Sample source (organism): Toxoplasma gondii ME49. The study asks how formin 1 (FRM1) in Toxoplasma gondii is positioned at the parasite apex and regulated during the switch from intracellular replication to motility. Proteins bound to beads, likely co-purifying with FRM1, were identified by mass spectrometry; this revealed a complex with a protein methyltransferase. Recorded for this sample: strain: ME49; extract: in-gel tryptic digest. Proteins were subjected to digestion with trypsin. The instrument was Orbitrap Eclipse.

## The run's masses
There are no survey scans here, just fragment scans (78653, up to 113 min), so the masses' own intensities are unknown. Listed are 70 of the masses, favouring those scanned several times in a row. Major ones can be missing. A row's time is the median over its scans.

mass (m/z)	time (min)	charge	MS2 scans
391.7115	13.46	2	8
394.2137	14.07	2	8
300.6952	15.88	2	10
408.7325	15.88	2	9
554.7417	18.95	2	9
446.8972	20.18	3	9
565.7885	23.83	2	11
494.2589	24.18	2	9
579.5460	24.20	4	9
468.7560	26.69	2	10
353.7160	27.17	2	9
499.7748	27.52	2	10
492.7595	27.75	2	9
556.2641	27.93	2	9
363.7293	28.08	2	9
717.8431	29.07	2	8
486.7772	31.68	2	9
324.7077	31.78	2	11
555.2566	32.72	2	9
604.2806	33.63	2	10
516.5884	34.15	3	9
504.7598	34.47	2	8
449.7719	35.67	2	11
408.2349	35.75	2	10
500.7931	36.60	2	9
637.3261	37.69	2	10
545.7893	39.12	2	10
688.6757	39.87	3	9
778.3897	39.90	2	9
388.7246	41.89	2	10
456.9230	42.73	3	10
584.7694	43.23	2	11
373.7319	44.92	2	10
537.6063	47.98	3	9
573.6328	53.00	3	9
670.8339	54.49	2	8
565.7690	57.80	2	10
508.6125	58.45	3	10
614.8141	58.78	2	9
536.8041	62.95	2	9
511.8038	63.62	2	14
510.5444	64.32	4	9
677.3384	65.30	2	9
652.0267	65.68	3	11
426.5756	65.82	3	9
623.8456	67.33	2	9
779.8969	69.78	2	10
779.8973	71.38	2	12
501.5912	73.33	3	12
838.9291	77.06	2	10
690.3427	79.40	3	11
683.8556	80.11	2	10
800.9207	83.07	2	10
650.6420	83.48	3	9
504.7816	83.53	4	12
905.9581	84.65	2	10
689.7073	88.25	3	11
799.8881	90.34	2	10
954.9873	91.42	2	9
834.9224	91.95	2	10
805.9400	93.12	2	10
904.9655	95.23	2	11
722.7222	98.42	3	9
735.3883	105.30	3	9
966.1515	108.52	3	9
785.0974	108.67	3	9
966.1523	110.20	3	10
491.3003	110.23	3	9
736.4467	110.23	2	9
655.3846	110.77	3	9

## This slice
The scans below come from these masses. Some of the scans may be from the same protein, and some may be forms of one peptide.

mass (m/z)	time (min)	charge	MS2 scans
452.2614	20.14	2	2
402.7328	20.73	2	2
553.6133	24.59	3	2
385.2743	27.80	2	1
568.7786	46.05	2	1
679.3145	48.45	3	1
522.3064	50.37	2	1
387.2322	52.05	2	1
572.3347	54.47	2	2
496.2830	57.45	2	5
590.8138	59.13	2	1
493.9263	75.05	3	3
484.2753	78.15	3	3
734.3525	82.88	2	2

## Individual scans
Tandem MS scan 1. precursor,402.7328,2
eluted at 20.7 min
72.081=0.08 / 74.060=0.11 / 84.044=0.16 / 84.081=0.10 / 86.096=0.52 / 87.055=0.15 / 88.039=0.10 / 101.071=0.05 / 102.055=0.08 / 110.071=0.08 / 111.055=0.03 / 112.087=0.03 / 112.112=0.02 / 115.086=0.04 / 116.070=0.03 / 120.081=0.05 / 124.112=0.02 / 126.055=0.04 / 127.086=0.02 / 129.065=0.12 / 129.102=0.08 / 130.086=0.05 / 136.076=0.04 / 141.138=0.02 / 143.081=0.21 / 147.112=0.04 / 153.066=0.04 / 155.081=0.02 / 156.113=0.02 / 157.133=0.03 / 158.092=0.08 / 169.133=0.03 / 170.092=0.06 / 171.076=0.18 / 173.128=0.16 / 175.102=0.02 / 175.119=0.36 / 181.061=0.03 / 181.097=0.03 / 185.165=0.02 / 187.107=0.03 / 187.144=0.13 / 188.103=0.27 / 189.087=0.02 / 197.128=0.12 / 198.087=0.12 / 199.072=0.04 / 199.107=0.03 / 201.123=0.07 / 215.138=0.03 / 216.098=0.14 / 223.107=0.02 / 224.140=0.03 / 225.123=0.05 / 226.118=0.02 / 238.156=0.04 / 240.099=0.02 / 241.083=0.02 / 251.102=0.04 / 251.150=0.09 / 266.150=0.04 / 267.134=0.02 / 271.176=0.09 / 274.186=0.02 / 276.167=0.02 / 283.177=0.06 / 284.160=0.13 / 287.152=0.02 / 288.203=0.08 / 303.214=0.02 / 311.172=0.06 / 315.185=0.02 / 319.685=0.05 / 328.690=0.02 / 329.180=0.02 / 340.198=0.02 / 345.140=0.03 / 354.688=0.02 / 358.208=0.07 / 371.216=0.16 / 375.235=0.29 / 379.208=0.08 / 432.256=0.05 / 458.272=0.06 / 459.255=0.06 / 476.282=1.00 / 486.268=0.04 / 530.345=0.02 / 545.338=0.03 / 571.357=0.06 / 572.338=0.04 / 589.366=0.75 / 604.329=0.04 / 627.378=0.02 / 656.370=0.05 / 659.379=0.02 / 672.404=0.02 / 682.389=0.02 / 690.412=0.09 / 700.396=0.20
Interpreted peaks: 175.119 -> y1+, 288.203 -> y2+, 375.235 -> y3+, 476.282 -> y4+, 589.366 -> y5+, 690.412 -> y6+, 216.098 -> b2+, 329.180 -> b3+, 158.092 -> y1-NH3+, 271.176 -> y2-NH3+, 358.208 -> y3-NH3+, 458.272 -> y4-H2O+, 459.255 -> y4-NH3+, 571.357 -> y5-H2O+, 572.338 -> y5-NH3+, 672.404 -> y6-H2O+, 198.087 -> b2-H2O+, 199.072 -> b2-NH3+, 311.172 -> b3-H2O+, 87.055 -> a1+, 188.103 -> a2+, 171.076 -> int. TS-H2O, 173.128 -> int. SI-CO, 187.144 -> int. TL-CO, 189.087 -> int. TS, 197.128 -> int. TL-H2O, 201.123 -> int. SI, 215.138 -> int. TL, 74.060 -> immonium T, 86.096 -> immonium L/I, 112.087 -> immonium R-NH3
Candidate: NTLTSIR
Estimated confidence: very strong, 99%

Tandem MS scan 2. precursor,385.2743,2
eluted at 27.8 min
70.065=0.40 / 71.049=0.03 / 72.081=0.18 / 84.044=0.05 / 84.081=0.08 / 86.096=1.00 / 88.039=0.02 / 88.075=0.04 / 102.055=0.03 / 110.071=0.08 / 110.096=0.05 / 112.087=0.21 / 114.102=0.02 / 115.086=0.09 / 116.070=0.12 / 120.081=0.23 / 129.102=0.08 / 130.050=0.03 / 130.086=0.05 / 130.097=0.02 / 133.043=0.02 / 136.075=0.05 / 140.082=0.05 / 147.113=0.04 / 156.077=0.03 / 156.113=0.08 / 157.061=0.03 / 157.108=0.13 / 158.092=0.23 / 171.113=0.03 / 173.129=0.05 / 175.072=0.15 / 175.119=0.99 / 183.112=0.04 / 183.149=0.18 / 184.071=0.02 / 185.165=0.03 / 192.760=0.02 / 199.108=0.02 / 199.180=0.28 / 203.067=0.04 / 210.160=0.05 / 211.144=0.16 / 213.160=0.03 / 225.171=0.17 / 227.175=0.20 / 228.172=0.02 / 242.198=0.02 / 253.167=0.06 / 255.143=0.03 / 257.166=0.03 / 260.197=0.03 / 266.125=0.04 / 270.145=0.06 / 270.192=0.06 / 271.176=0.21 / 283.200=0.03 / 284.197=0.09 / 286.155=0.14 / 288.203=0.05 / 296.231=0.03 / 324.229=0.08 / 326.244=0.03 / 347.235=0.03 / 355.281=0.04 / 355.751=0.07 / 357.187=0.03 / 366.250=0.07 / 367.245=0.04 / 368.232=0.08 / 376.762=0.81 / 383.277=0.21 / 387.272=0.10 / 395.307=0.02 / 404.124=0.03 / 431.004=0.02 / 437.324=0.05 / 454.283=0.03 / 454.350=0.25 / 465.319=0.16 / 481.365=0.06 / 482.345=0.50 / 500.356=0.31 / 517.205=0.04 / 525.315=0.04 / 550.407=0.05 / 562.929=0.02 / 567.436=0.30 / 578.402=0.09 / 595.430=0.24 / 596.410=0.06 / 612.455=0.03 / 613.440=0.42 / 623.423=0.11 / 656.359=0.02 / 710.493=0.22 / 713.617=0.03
Interpreted peaks: -
Candidate: none found

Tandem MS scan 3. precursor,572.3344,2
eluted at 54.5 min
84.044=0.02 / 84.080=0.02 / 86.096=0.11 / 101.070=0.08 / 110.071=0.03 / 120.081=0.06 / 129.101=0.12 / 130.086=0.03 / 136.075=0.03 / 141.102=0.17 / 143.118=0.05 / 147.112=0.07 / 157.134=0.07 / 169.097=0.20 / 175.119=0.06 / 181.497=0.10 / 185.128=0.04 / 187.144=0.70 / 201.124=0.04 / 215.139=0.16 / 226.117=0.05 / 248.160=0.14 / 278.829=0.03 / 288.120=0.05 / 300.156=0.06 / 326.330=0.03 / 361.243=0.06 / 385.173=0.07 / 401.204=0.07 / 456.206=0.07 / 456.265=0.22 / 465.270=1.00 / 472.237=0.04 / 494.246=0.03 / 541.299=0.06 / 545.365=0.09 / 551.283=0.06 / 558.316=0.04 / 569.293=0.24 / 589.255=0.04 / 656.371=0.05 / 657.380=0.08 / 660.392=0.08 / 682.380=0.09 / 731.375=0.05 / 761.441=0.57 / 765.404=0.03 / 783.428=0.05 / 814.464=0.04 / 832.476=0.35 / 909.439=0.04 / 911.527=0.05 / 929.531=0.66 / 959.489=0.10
Interpreted peaks: 147.112 -> y1+, 248.160 -> y2+, 361.243 -> y3+, 545.365 -> y5+, 660.392 -> y6+, 761.441 -> y7+, 832.476 -> y8+, 929.531 -> y9+, 465.270 -> y9++, 215.139 -> b2+, 783.428 -> b8+, 129.101 -> y1-H2O+, 130.086 -> y1-NH3+, 814.464 -> y8-H2O+, 911.527 -> y9-H2O+, 456.265 -> y9-H2O++, 765.404 -> b8-H2O+, 187.144 -> a2+, 141.102 -> int. PA-CO, 157.134 -> int. AL-CO, 169.097 -> int. PA, 185.128 -> int. AL, 288.120 -> int. ATD, 300.156 -> int. DAL, 385.173 -> int. PATD, 401.204 -> int. TDAL, 456.206 -> int. PATDA, 569.293 -> int. PATDAL, 84.080 -> immonium K-NH3, 86.096 -> immonium L/I
Candidate: TLPATDALITK
Estimated confidence: very strong, 99%

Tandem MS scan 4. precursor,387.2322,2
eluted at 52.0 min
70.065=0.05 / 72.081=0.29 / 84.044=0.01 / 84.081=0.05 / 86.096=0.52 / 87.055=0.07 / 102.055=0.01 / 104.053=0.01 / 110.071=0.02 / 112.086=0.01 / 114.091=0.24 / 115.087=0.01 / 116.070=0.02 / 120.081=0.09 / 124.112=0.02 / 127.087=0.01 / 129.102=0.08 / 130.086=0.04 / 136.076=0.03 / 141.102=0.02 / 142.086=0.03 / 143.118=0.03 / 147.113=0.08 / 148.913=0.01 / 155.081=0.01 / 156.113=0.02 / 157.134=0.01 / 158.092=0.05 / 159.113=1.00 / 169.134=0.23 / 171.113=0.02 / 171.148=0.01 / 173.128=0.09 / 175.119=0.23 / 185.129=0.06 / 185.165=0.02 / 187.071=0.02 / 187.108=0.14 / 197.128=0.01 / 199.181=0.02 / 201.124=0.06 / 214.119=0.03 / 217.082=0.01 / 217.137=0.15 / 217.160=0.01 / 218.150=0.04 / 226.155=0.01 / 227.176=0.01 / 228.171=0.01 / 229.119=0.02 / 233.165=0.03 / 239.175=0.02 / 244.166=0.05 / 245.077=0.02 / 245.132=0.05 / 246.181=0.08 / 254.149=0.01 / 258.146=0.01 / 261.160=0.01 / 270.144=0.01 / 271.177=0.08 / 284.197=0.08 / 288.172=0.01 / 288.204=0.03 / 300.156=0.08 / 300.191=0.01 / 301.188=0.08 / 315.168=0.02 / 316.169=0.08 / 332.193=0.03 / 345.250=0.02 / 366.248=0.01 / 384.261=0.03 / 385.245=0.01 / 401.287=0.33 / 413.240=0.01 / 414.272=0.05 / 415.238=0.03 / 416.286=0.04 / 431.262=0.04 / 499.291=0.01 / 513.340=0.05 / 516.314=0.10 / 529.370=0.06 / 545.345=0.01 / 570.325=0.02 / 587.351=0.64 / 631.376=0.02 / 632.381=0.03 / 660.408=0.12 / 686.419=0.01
Interpreted peaks: 175.119 -> y1+, 288.204 -> y2+, 401.287 -> y3+, 516.314 -> y4+, 587.351 -> y5+, 686.419 -> y6+, 187.108 -> b2+, 258.146 -> b3+, 158.092 -> y1-NH3+, 271.177 -> y2-NH3+, 384.261 -> y3-NH3+, 499.291 -> y4-NH3+, 570.325 -> y5-NH3+, 159.113 -> a2+, 143.118 -> int. VA-CO, 171.113 -> int. VA, 187.071 -> int. AD, 199.181 -> int. LL-CO, 201.124 -> int. DL-CO, 227.176 -> int. LL, 229.119 -> int. DL, 300.156 -> int. ADL, 413.240 -> int. ADLL, 72.081 -> immonium V, 86.096 -> immonium L/I, 112.086 -> immonium R-NH3
Candidate: SVADLLR
Estimated confidence: strong, 90%

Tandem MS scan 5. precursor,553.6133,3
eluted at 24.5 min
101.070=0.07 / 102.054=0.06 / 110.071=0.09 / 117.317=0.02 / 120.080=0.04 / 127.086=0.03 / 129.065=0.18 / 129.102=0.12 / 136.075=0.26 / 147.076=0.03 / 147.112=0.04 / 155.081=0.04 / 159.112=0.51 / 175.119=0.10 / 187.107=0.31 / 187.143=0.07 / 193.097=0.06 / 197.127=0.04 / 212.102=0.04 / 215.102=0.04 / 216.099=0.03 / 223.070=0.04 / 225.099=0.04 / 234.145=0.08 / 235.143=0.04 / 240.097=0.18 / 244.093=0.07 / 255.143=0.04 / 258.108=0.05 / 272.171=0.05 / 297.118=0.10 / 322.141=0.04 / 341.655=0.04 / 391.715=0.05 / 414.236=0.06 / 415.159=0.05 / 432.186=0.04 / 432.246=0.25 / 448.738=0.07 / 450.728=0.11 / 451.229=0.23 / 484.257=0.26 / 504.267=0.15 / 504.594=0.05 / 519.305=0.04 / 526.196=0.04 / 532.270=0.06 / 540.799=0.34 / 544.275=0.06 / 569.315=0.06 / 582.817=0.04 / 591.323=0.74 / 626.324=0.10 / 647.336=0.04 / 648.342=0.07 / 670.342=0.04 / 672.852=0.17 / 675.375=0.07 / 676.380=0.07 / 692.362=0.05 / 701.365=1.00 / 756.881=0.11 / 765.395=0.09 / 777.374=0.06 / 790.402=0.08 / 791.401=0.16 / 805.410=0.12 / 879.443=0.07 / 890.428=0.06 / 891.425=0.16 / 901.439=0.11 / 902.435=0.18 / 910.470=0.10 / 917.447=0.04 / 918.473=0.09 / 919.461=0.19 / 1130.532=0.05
Interpreted peaks: 175.119 -> y1+, 272.171 -> y2+, 626.324 -> y5+, 391.715 -> y6++, 448.738 -> y7++, 484.257 -> y8++, 540.799 -> y9++, 591.323 -> y10++, 672.852 -> y11++, 701.365 -> y12++, 765.395 -> y13++, 258.108 -> b2+, 255.143 -> y2-NH3+, 879.443 -> y7-NH3+, 692.362 -> y12-H2O++, 756.881 -> y13-NH3++, 240.097 -> b2-H2O+, 297.118 -> b3-H2O+, 102.054 -> a1+, 322.141 -> int. GYT, 101.070 -> immonium Q, 136.075 -> immonium Y
Candidate: EQGYTLANRPEQPR
Estimated confidence: very strong, 99%

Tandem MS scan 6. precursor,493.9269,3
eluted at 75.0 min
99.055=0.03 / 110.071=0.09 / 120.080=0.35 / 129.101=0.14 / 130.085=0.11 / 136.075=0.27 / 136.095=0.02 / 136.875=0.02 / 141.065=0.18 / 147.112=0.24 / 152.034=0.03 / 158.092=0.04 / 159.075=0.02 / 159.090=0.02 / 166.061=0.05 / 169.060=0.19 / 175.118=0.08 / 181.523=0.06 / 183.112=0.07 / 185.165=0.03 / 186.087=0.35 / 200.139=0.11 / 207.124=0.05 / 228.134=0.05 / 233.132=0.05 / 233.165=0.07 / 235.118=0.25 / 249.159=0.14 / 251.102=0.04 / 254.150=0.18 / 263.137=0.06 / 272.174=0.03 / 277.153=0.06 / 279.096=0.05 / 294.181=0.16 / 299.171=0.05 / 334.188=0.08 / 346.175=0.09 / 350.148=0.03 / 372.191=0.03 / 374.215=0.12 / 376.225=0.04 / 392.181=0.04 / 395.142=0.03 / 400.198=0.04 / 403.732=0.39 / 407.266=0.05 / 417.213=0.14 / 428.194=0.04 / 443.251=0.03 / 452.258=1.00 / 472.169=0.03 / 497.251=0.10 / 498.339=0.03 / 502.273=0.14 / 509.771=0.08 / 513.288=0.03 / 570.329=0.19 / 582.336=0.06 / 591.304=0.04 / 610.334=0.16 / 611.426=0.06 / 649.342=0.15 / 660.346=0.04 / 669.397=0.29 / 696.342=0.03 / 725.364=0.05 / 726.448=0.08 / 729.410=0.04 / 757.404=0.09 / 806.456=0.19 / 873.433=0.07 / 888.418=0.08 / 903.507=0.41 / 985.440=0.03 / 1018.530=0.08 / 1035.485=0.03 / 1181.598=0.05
Interpreted peaks: 147.112 -> y1+, 294.181 -> y2+, 407.266 -> y3+, 570.329 -> y4+, 669.397 -> y5+, 806.456 -> y6+, 403.732 -> y6++, 903.507 -> y7+, 452.258 -> y7++, 1018.530 -> y8+, 509.771 -> y8++, 1181.598 -> y9+, 591.304 -> y9++, 186.087 -> b2+, 299.171 -> b3+, 129.101 -> y1-H2O+, 130.085 -> y1-NH3+, 277.153 -> y2-NH3+, 169.060 -> b2-NH3+, 158.092 -> a2+, 200.139 -> int. NL-CO, 207.124 -> int. PH-CO, 228.134 -> int. NL, 235.118 -> int. PH, 251.102 -> int. YD-CO, 263.137 -> int. VY, 279.096 -> int. YD, 334.188 -> int. PHV, 350.148 -> int. DPH, 376.225 -> int. VYL, 392.181 -> int. LYD, 400.198 -> int. HVY, 497.251 -> int. PHVY, 610.334 -> int. PHVYL, 757.404 -> int. PHVYLF, 110.071 -> immonium H, 120.080 -> immonium F, 136.075 -> immonium Y
Candidate: ANLYDPHVYLFK
Estimated confidence: very strong, 99%

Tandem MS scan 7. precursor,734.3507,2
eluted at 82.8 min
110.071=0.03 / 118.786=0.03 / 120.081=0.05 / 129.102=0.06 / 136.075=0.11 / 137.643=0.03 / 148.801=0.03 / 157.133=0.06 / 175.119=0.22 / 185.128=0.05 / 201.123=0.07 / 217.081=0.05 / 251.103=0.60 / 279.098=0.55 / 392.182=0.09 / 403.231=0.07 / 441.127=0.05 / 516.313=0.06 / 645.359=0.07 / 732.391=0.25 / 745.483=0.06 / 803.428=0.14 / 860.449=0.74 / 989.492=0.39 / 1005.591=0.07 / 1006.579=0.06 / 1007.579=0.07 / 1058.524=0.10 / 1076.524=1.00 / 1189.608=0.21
Interpreted peaks: 175.119 -> y1+, 403.231 -> y3+, 516.313 -> y4+, 645.359 -> y5+, 732.391 -> y6+, 803.428 -> y7+, 860.449 -> y8+, 989.492 -> y9+, 1076.524 -> y10+, 1189.608 -> y11+, 279.098 -> b2+, 392.182 -> b3+, 251.103 -> a2+, 201.123 -> int. LS, 217.081 -> int. SE, 136.075 -> immonium Y
Candidate: DYLSEGASEILDR
Estimated confidence: very strong, 99%

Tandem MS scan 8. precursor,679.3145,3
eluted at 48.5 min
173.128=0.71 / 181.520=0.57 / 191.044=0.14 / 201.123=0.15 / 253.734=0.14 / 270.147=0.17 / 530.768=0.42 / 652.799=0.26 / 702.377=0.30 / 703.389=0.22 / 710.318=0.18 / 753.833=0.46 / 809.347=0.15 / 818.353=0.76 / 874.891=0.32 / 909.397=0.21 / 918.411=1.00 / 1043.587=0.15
Interpreted peaks: 530.768 -> y9++, 652.799 -> y11++, 710.318 -> y12++, 753.833 -> y13++, 818.353 -> y14++, 874.891 -> y15++, 918.411 -> y16++, 201.123 -> b2+, 809.347 -> y14-H2O++, 909.397 -> y16-H2O++, 270.147 -> b3-H2O+, 173.128 -> a2+
Candidate: SLSLESDEDTGEDRPMVR
Estimated confidence: strong, 90%

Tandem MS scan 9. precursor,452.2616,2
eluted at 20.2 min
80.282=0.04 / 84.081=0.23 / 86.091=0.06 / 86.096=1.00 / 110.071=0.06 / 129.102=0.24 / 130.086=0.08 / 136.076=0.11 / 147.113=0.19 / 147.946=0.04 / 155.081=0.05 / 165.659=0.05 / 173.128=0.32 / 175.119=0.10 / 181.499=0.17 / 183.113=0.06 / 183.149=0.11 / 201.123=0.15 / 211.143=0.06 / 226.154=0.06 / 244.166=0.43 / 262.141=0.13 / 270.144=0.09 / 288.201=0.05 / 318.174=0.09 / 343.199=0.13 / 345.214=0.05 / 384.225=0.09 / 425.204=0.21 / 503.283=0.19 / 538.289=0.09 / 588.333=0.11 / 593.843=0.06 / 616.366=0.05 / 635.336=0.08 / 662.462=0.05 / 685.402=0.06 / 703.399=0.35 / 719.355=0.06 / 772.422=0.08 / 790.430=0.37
Interpreted peaks: 147.113 -> y1+, 244.166 -> y2+, 345.214 -> y3+, 503.283 -> y5+, 616.366 -> y6+, 703.399 -> y7+, 790.430 -> y8+, 201.123 -> b2+, 129.102 -> y1-H2O+, 130.086 -> y1-NH3+, 226.154 -> y2-H2O+, 384.225 -> y4-H2O+, 343.199 -> y7-H2O++, 772.422 -> y8-H2O+, 183.113 -> b2-H2O+, 270.144 -> b3-H2O+, 173.128 -> a2+, 84.081 -> immonium K-NH3, 86.096 -> immonium L/I
Candidate: LSSLTGTPK
Estimated confidence: very strong, 99%

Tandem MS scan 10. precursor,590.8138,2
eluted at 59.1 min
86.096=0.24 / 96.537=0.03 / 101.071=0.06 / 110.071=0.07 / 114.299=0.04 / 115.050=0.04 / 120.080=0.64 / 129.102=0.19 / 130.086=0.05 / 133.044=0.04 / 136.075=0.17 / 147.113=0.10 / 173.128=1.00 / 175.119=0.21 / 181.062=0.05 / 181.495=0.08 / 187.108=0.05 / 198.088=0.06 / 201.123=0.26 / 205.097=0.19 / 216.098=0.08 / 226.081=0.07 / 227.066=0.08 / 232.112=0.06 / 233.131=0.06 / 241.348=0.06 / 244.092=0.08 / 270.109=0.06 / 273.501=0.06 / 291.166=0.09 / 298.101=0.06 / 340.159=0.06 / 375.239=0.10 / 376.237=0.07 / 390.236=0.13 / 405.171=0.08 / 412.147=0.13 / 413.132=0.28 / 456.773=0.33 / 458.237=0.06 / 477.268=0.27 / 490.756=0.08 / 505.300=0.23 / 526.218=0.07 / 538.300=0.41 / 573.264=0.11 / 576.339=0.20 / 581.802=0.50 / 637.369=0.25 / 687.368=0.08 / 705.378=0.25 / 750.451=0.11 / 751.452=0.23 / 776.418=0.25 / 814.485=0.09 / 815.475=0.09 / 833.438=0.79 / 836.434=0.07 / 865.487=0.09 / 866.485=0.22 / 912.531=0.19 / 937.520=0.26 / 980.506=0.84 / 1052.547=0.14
Interpreted peaks: 147.113 -> y1+, 291.166 -> y3+, 390.236 -> y4+, 477.268 -> y5+, 576.339 -> y6+, 705.378 -> y7+, 776.418 -> y8+, 833.438 -> y9+, 980.506 -> y10+, 490.756 -> y10++, 201.123 -> b2+, 129.102 -> y1-H2O+, 130.086 -> y1-NH3+, 687.368 -> y7-H2O+, 538.300 -> y11-H2O++, 458.237 -> b5-H2O+, 173.128 -> a2+, 581.802 -> p-H2O++, 187.108 -> int. VS, 205.097 -> int. FG, 86.096 -> immonium L/I, 120.080 -> immonium F
Candidate: SIFGAEVSVGSK
Estimated confidence: very strong, 99%

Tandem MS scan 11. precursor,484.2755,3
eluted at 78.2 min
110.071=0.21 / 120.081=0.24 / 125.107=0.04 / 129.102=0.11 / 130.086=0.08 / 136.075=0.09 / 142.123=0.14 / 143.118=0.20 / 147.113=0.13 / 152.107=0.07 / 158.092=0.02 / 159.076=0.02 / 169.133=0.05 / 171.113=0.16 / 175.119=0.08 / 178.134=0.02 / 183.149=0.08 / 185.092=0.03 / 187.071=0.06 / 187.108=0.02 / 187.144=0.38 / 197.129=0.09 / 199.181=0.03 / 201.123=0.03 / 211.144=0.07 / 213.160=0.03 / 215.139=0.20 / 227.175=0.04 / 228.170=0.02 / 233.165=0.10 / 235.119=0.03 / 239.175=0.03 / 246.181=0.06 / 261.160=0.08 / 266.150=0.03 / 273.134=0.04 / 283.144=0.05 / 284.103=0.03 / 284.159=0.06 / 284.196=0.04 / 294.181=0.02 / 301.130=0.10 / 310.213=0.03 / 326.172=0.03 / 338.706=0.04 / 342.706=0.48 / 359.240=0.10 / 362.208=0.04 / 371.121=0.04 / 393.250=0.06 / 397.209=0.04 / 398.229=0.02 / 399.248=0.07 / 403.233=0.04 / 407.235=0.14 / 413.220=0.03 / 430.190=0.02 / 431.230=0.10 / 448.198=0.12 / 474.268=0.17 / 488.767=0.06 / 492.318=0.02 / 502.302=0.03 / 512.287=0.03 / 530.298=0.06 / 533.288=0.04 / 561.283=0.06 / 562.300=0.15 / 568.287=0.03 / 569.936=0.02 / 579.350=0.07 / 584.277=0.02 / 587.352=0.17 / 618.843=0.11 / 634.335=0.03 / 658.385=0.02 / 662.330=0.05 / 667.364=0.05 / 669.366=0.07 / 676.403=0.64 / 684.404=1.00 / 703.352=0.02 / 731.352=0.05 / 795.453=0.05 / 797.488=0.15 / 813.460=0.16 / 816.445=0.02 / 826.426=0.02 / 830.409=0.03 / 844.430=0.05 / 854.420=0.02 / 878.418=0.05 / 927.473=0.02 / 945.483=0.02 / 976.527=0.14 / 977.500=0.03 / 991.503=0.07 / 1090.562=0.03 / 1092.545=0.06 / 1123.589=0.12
Interpreted peaks: 147.113 -> y1+, 246.181 -> y2+, 393.250 -> y3+, 197.129 -> y3++, 492.318 -> y4+, 579.350 -> y5+, 676.403 -> y6+, 338.706 -> y6++, 813.460 -> y7+, 407.235 -> y7++, 976.527 -> y8+, 488.767 -> y8++, 1123.589 -> y9+, 562.300 -> y9++, 618.843 -> y10++, 669.366 -> y11++, 215.139 -> b2+, 129.102 -> y1-H2O+, 130.086 -> y1-NH3+, 228.170 -> y2-H2O+, 795.453 -> y7-H2O+, 398.229 -> y7-H2O++, 310.213 -> b3-H2O+, 187.144 -> a2+, 266.150 -> int. PSV-H2O, 284.159 -> int. PSV, 362.208 -> int. TLF, 431.230 -> int. PSVF, 448.198 -> int. FYH, 530.298 -> int. PSVFV, 561.283 -> int. LFYH, 110.071 -> immonium H, 120.081 -> immonium F, 136.075 -> immonium Y
Candidate: LTLFYHPSVFVK
Estimated confidence: very strong, 99%
Further peaks fit a co-eluting peptide: GILPLDAIR (2+), giving 171.113 -> b2+, 175.119 -> y1+, 284.196 -> b3+, 359.240 -> y3+, 474.268 -> y4+, 587.352 -> y5+, 684.404 -> y6+, 797.488 -> y7+

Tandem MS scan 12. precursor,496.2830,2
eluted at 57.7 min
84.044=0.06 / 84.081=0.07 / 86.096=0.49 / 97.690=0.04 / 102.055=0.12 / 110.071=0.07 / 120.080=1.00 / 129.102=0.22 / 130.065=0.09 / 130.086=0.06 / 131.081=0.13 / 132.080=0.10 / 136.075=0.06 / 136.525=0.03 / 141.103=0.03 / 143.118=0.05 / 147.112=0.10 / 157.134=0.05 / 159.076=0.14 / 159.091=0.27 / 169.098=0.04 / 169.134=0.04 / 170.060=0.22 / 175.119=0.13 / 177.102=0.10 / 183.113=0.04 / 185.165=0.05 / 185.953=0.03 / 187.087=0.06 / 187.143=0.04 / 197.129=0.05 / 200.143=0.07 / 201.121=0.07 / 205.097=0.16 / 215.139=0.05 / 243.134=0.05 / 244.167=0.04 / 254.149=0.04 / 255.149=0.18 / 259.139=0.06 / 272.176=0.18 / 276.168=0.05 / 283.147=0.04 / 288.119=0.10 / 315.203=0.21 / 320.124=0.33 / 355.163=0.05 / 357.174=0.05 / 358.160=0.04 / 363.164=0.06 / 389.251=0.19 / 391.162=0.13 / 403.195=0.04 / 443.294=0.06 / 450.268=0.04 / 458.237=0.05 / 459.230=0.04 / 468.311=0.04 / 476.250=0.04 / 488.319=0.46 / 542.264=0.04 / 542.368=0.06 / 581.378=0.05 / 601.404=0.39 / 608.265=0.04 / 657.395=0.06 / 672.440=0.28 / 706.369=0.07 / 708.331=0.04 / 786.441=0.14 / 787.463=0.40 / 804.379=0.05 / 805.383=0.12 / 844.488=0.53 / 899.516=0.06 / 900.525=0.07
Interpreted peaks: 175.119 -> y1+, 276.168 -> y2+, 389.251 -> y3+, 488.319 -> y4+, 601.404 -> y5+, 672.440 -> y6+, 787.463 -> y7+, 844.488 -> y8+, 205.097 -> b2+, 320.124 -> b3+, 391.162 -> b4+, 259.139 -> y2-NH3+, 187.087 -> b2-H2O+, 177.102 -> a2+, 363.164 -> a4+, 187.143 -> int. LT-CO, 197.129 -> int. LT-H2O, 215.139 -> int. LT, 357.174 -> int. GDAI, 86.096 -> immonium L/I, 120.080 -> immonium F
Candidate: FGDAIVLTR
Estimated confidence: very strong, 99%

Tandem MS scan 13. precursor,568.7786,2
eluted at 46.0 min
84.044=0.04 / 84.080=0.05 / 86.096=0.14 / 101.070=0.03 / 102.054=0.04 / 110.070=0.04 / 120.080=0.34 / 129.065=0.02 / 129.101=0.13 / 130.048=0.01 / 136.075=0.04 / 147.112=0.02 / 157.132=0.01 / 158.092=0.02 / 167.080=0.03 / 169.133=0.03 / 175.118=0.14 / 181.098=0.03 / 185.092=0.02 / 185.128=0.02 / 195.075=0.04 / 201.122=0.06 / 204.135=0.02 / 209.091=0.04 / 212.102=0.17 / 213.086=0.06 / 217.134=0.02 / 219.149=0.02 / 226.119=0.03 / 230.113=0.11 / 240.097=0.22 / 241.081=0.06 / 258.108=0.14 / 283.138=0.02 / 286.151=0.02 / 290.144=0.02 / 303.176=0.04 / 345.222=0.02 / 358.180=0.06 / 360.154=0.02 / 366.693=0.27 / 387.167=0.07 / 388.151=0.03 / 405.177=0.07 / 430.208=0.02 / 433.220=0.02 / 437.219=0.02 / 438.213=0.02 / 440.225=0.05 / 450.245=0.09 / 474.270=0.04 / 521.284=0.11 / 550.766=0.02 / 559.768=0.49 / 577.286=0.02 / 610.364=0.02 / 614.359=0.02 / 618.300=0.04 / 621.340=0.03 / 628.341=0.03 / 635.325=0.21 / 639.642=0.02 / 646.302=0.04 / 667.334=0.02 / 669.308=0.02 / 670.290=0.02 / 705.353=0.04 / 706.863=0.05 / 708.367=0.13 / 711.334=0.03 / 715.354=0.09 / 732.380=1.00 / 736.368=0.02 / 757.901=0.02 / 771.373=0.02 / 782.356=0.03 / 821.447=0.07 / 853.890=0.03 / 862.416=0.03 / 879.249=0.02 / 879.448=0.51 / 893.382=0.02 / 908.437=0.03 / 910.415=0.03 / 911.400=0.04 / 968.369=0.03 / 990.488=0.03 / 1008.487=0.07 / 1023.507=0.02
Interpreted peaks: 175.118 -> y1+, 303.176 -> y2+, 450.245 -> y3+, 521.284 -> y4+, 635.325 -> y5+, 732.380 -> y6+, 366.693 -> y6++, 879.448 -> y7+, 440.225 -> y7++, 1008.487 -> y8+, 258.108 -> b2+, 405.177 -> b3+, 158.092 -> y1-NH3+, 286.151 -> y2-NH3+, 433.220 -> y3-NH3+, 618.300 -> y5-NH3+, 715.354 -> y6-NH3+, 358.180 -> y6-NH3++, 862.416 -> y7-NH3+, 990.488 -> y8-H2O+, 240.097 -> b2-H2O+, 241.081 -> b2-NH3+, 387.167 -> b3-H2O+, 388.151 -> b3-NH3+, 670.290 -> b6-NH3+, 101.070 -> a1+, 230.113 -> a2+, 559.768 -> p-H2O++, 212.102 -> int. PN, 283.138 -> int. PNA, 430.208 -> int. FPNA, 84.044 -> immonium E-H2O, 102.054 -> immonium E, 120.080 -> immonium F
Candidate: QEFPNAFQR
Estimated confidence: very strong, 99%

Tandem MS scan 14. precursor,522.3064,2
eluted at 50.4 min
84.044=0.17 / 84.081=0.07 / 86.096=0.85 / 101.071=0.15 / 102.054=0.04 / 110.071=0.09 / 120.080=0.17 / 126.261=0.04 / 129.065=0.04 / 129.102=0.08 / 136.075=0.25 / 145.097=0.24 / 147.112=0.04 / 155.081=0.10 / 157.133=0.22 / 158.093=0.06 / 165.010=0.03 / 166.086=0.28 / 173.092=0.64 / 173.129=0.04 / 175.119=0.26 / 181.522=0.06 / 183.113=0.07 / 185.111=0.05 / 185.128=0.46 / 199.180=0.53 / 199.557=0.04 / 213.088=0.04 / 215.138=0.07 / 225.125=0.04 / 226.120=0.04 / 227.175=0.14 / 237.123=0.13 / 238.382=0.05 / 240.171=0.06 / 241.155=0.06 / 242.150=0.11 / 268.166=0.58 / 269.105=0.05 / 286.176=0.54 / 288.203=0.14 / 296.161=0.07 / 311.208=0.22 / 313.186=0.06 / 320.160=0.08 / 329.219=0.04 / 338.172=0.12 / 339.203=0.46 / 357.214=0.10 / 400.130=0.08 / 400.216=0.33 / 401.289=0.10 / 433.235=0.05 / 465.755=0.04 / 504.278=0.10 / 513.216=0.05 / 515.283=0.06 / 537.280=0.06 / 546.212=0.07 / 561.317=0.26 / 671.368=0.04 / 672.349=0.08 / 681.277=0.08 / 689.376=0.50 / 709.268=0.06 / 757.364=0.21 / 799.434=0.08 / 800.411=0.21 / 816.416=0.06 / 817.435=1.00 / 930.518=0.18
Interpreted peaks: 175.119 -> y1+, 288.203 -> y2+, 401.289 -> y3+, 561.317 -> y4+, 689.376 -> y5+, 817.435 -> y6+, 930.518 -> y7+, 227.175 -> b2+, 158.093 -> y1-NH3+, 672.349 -> y5-NH3+, 800.411 -> y6-NH3+, 199.180 -> a2+, 84.044 -> immonium Q-NH3, 86.096 -> immonium L/I, 101.071 -> immonium Q
Candidate: LLQQC(cam)LLR
Estimated confidence: very strong, 99%

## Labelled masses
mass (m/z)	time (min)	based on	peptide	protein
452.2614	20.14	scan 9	LSSLTGTPK	Translation initiation factor eIF2B subunit gamma (A0A125YNU3)
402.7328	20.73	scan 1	NTLTSIR	Translation initiation factor eIF2B subunit gamma (A0A125YNU3)
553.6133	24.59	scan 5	EQGYTLANRPEQPR	Translation initiation factor eIF2B subunit gamma (A0A125YNU3)
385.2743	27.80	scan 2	unlabelled	-
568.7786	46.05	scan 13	QEFPNAFQR	Translation initiation factor eIF2B subunit gamma (A0A125YNU3)
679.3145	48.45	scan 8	SLSLESDEDTGEDRPMVR	holo-[acyl-carrier-protein] synthase (S8ET05)
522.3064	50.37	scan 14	LLQQC(cam)LLR	holo-[acyl-carrier-protein] synthase (S8ET05)
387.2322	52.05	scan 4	SVADLLR	holo-[acyl-carrier-protein] synthase (S8ET05)
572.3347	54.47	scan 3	TLPATDALITK	holo-[acyl-carrier-protein] synthase (S8ET05)
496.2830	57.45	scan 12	FGDAIVLTR	Translation initiation factor eIF2B subunit gamma (A0A125YNU3)
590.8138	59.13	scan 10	SIFGAEVSVGSK	Translation initiation factor eIF2B subunit gamma (A0A125YNU3)
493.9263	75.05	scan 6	ANLYDPHVYLFK	Translation initiation factor eIF2B subunit gamma (A0A125YNU3)
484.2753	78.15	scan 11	LTLFYHPSVFVK	Translation initiation factor eIF2B subunit gamma (A0A125YNU3)
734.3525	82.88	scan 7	DYLSEGASEILDR	Translation initiation factor eIF2B subunit gamma (A0A125YNU3)

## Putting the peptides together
- Scans 1, 5, 6, 7, 9, 10, 11, 12 and 13: 9 peptides of Translation initiation factor eIF2B subunit gamma (TGME49_216260, A0A125YNU3). These scans cover residues 41-49, 79-87, 100-108, 186-198, 258-281, 295-301, 354-367 and 448-459 of its 525 residues.
- Scans 3, 4, 8 and 14: 4 peptides of holo-[acyl-carrier-protein] synthase (TGME49_214440, S8ET05). These scans cover residues 23-33, 63-70, 181-187 and 306-323 of its 437 residues.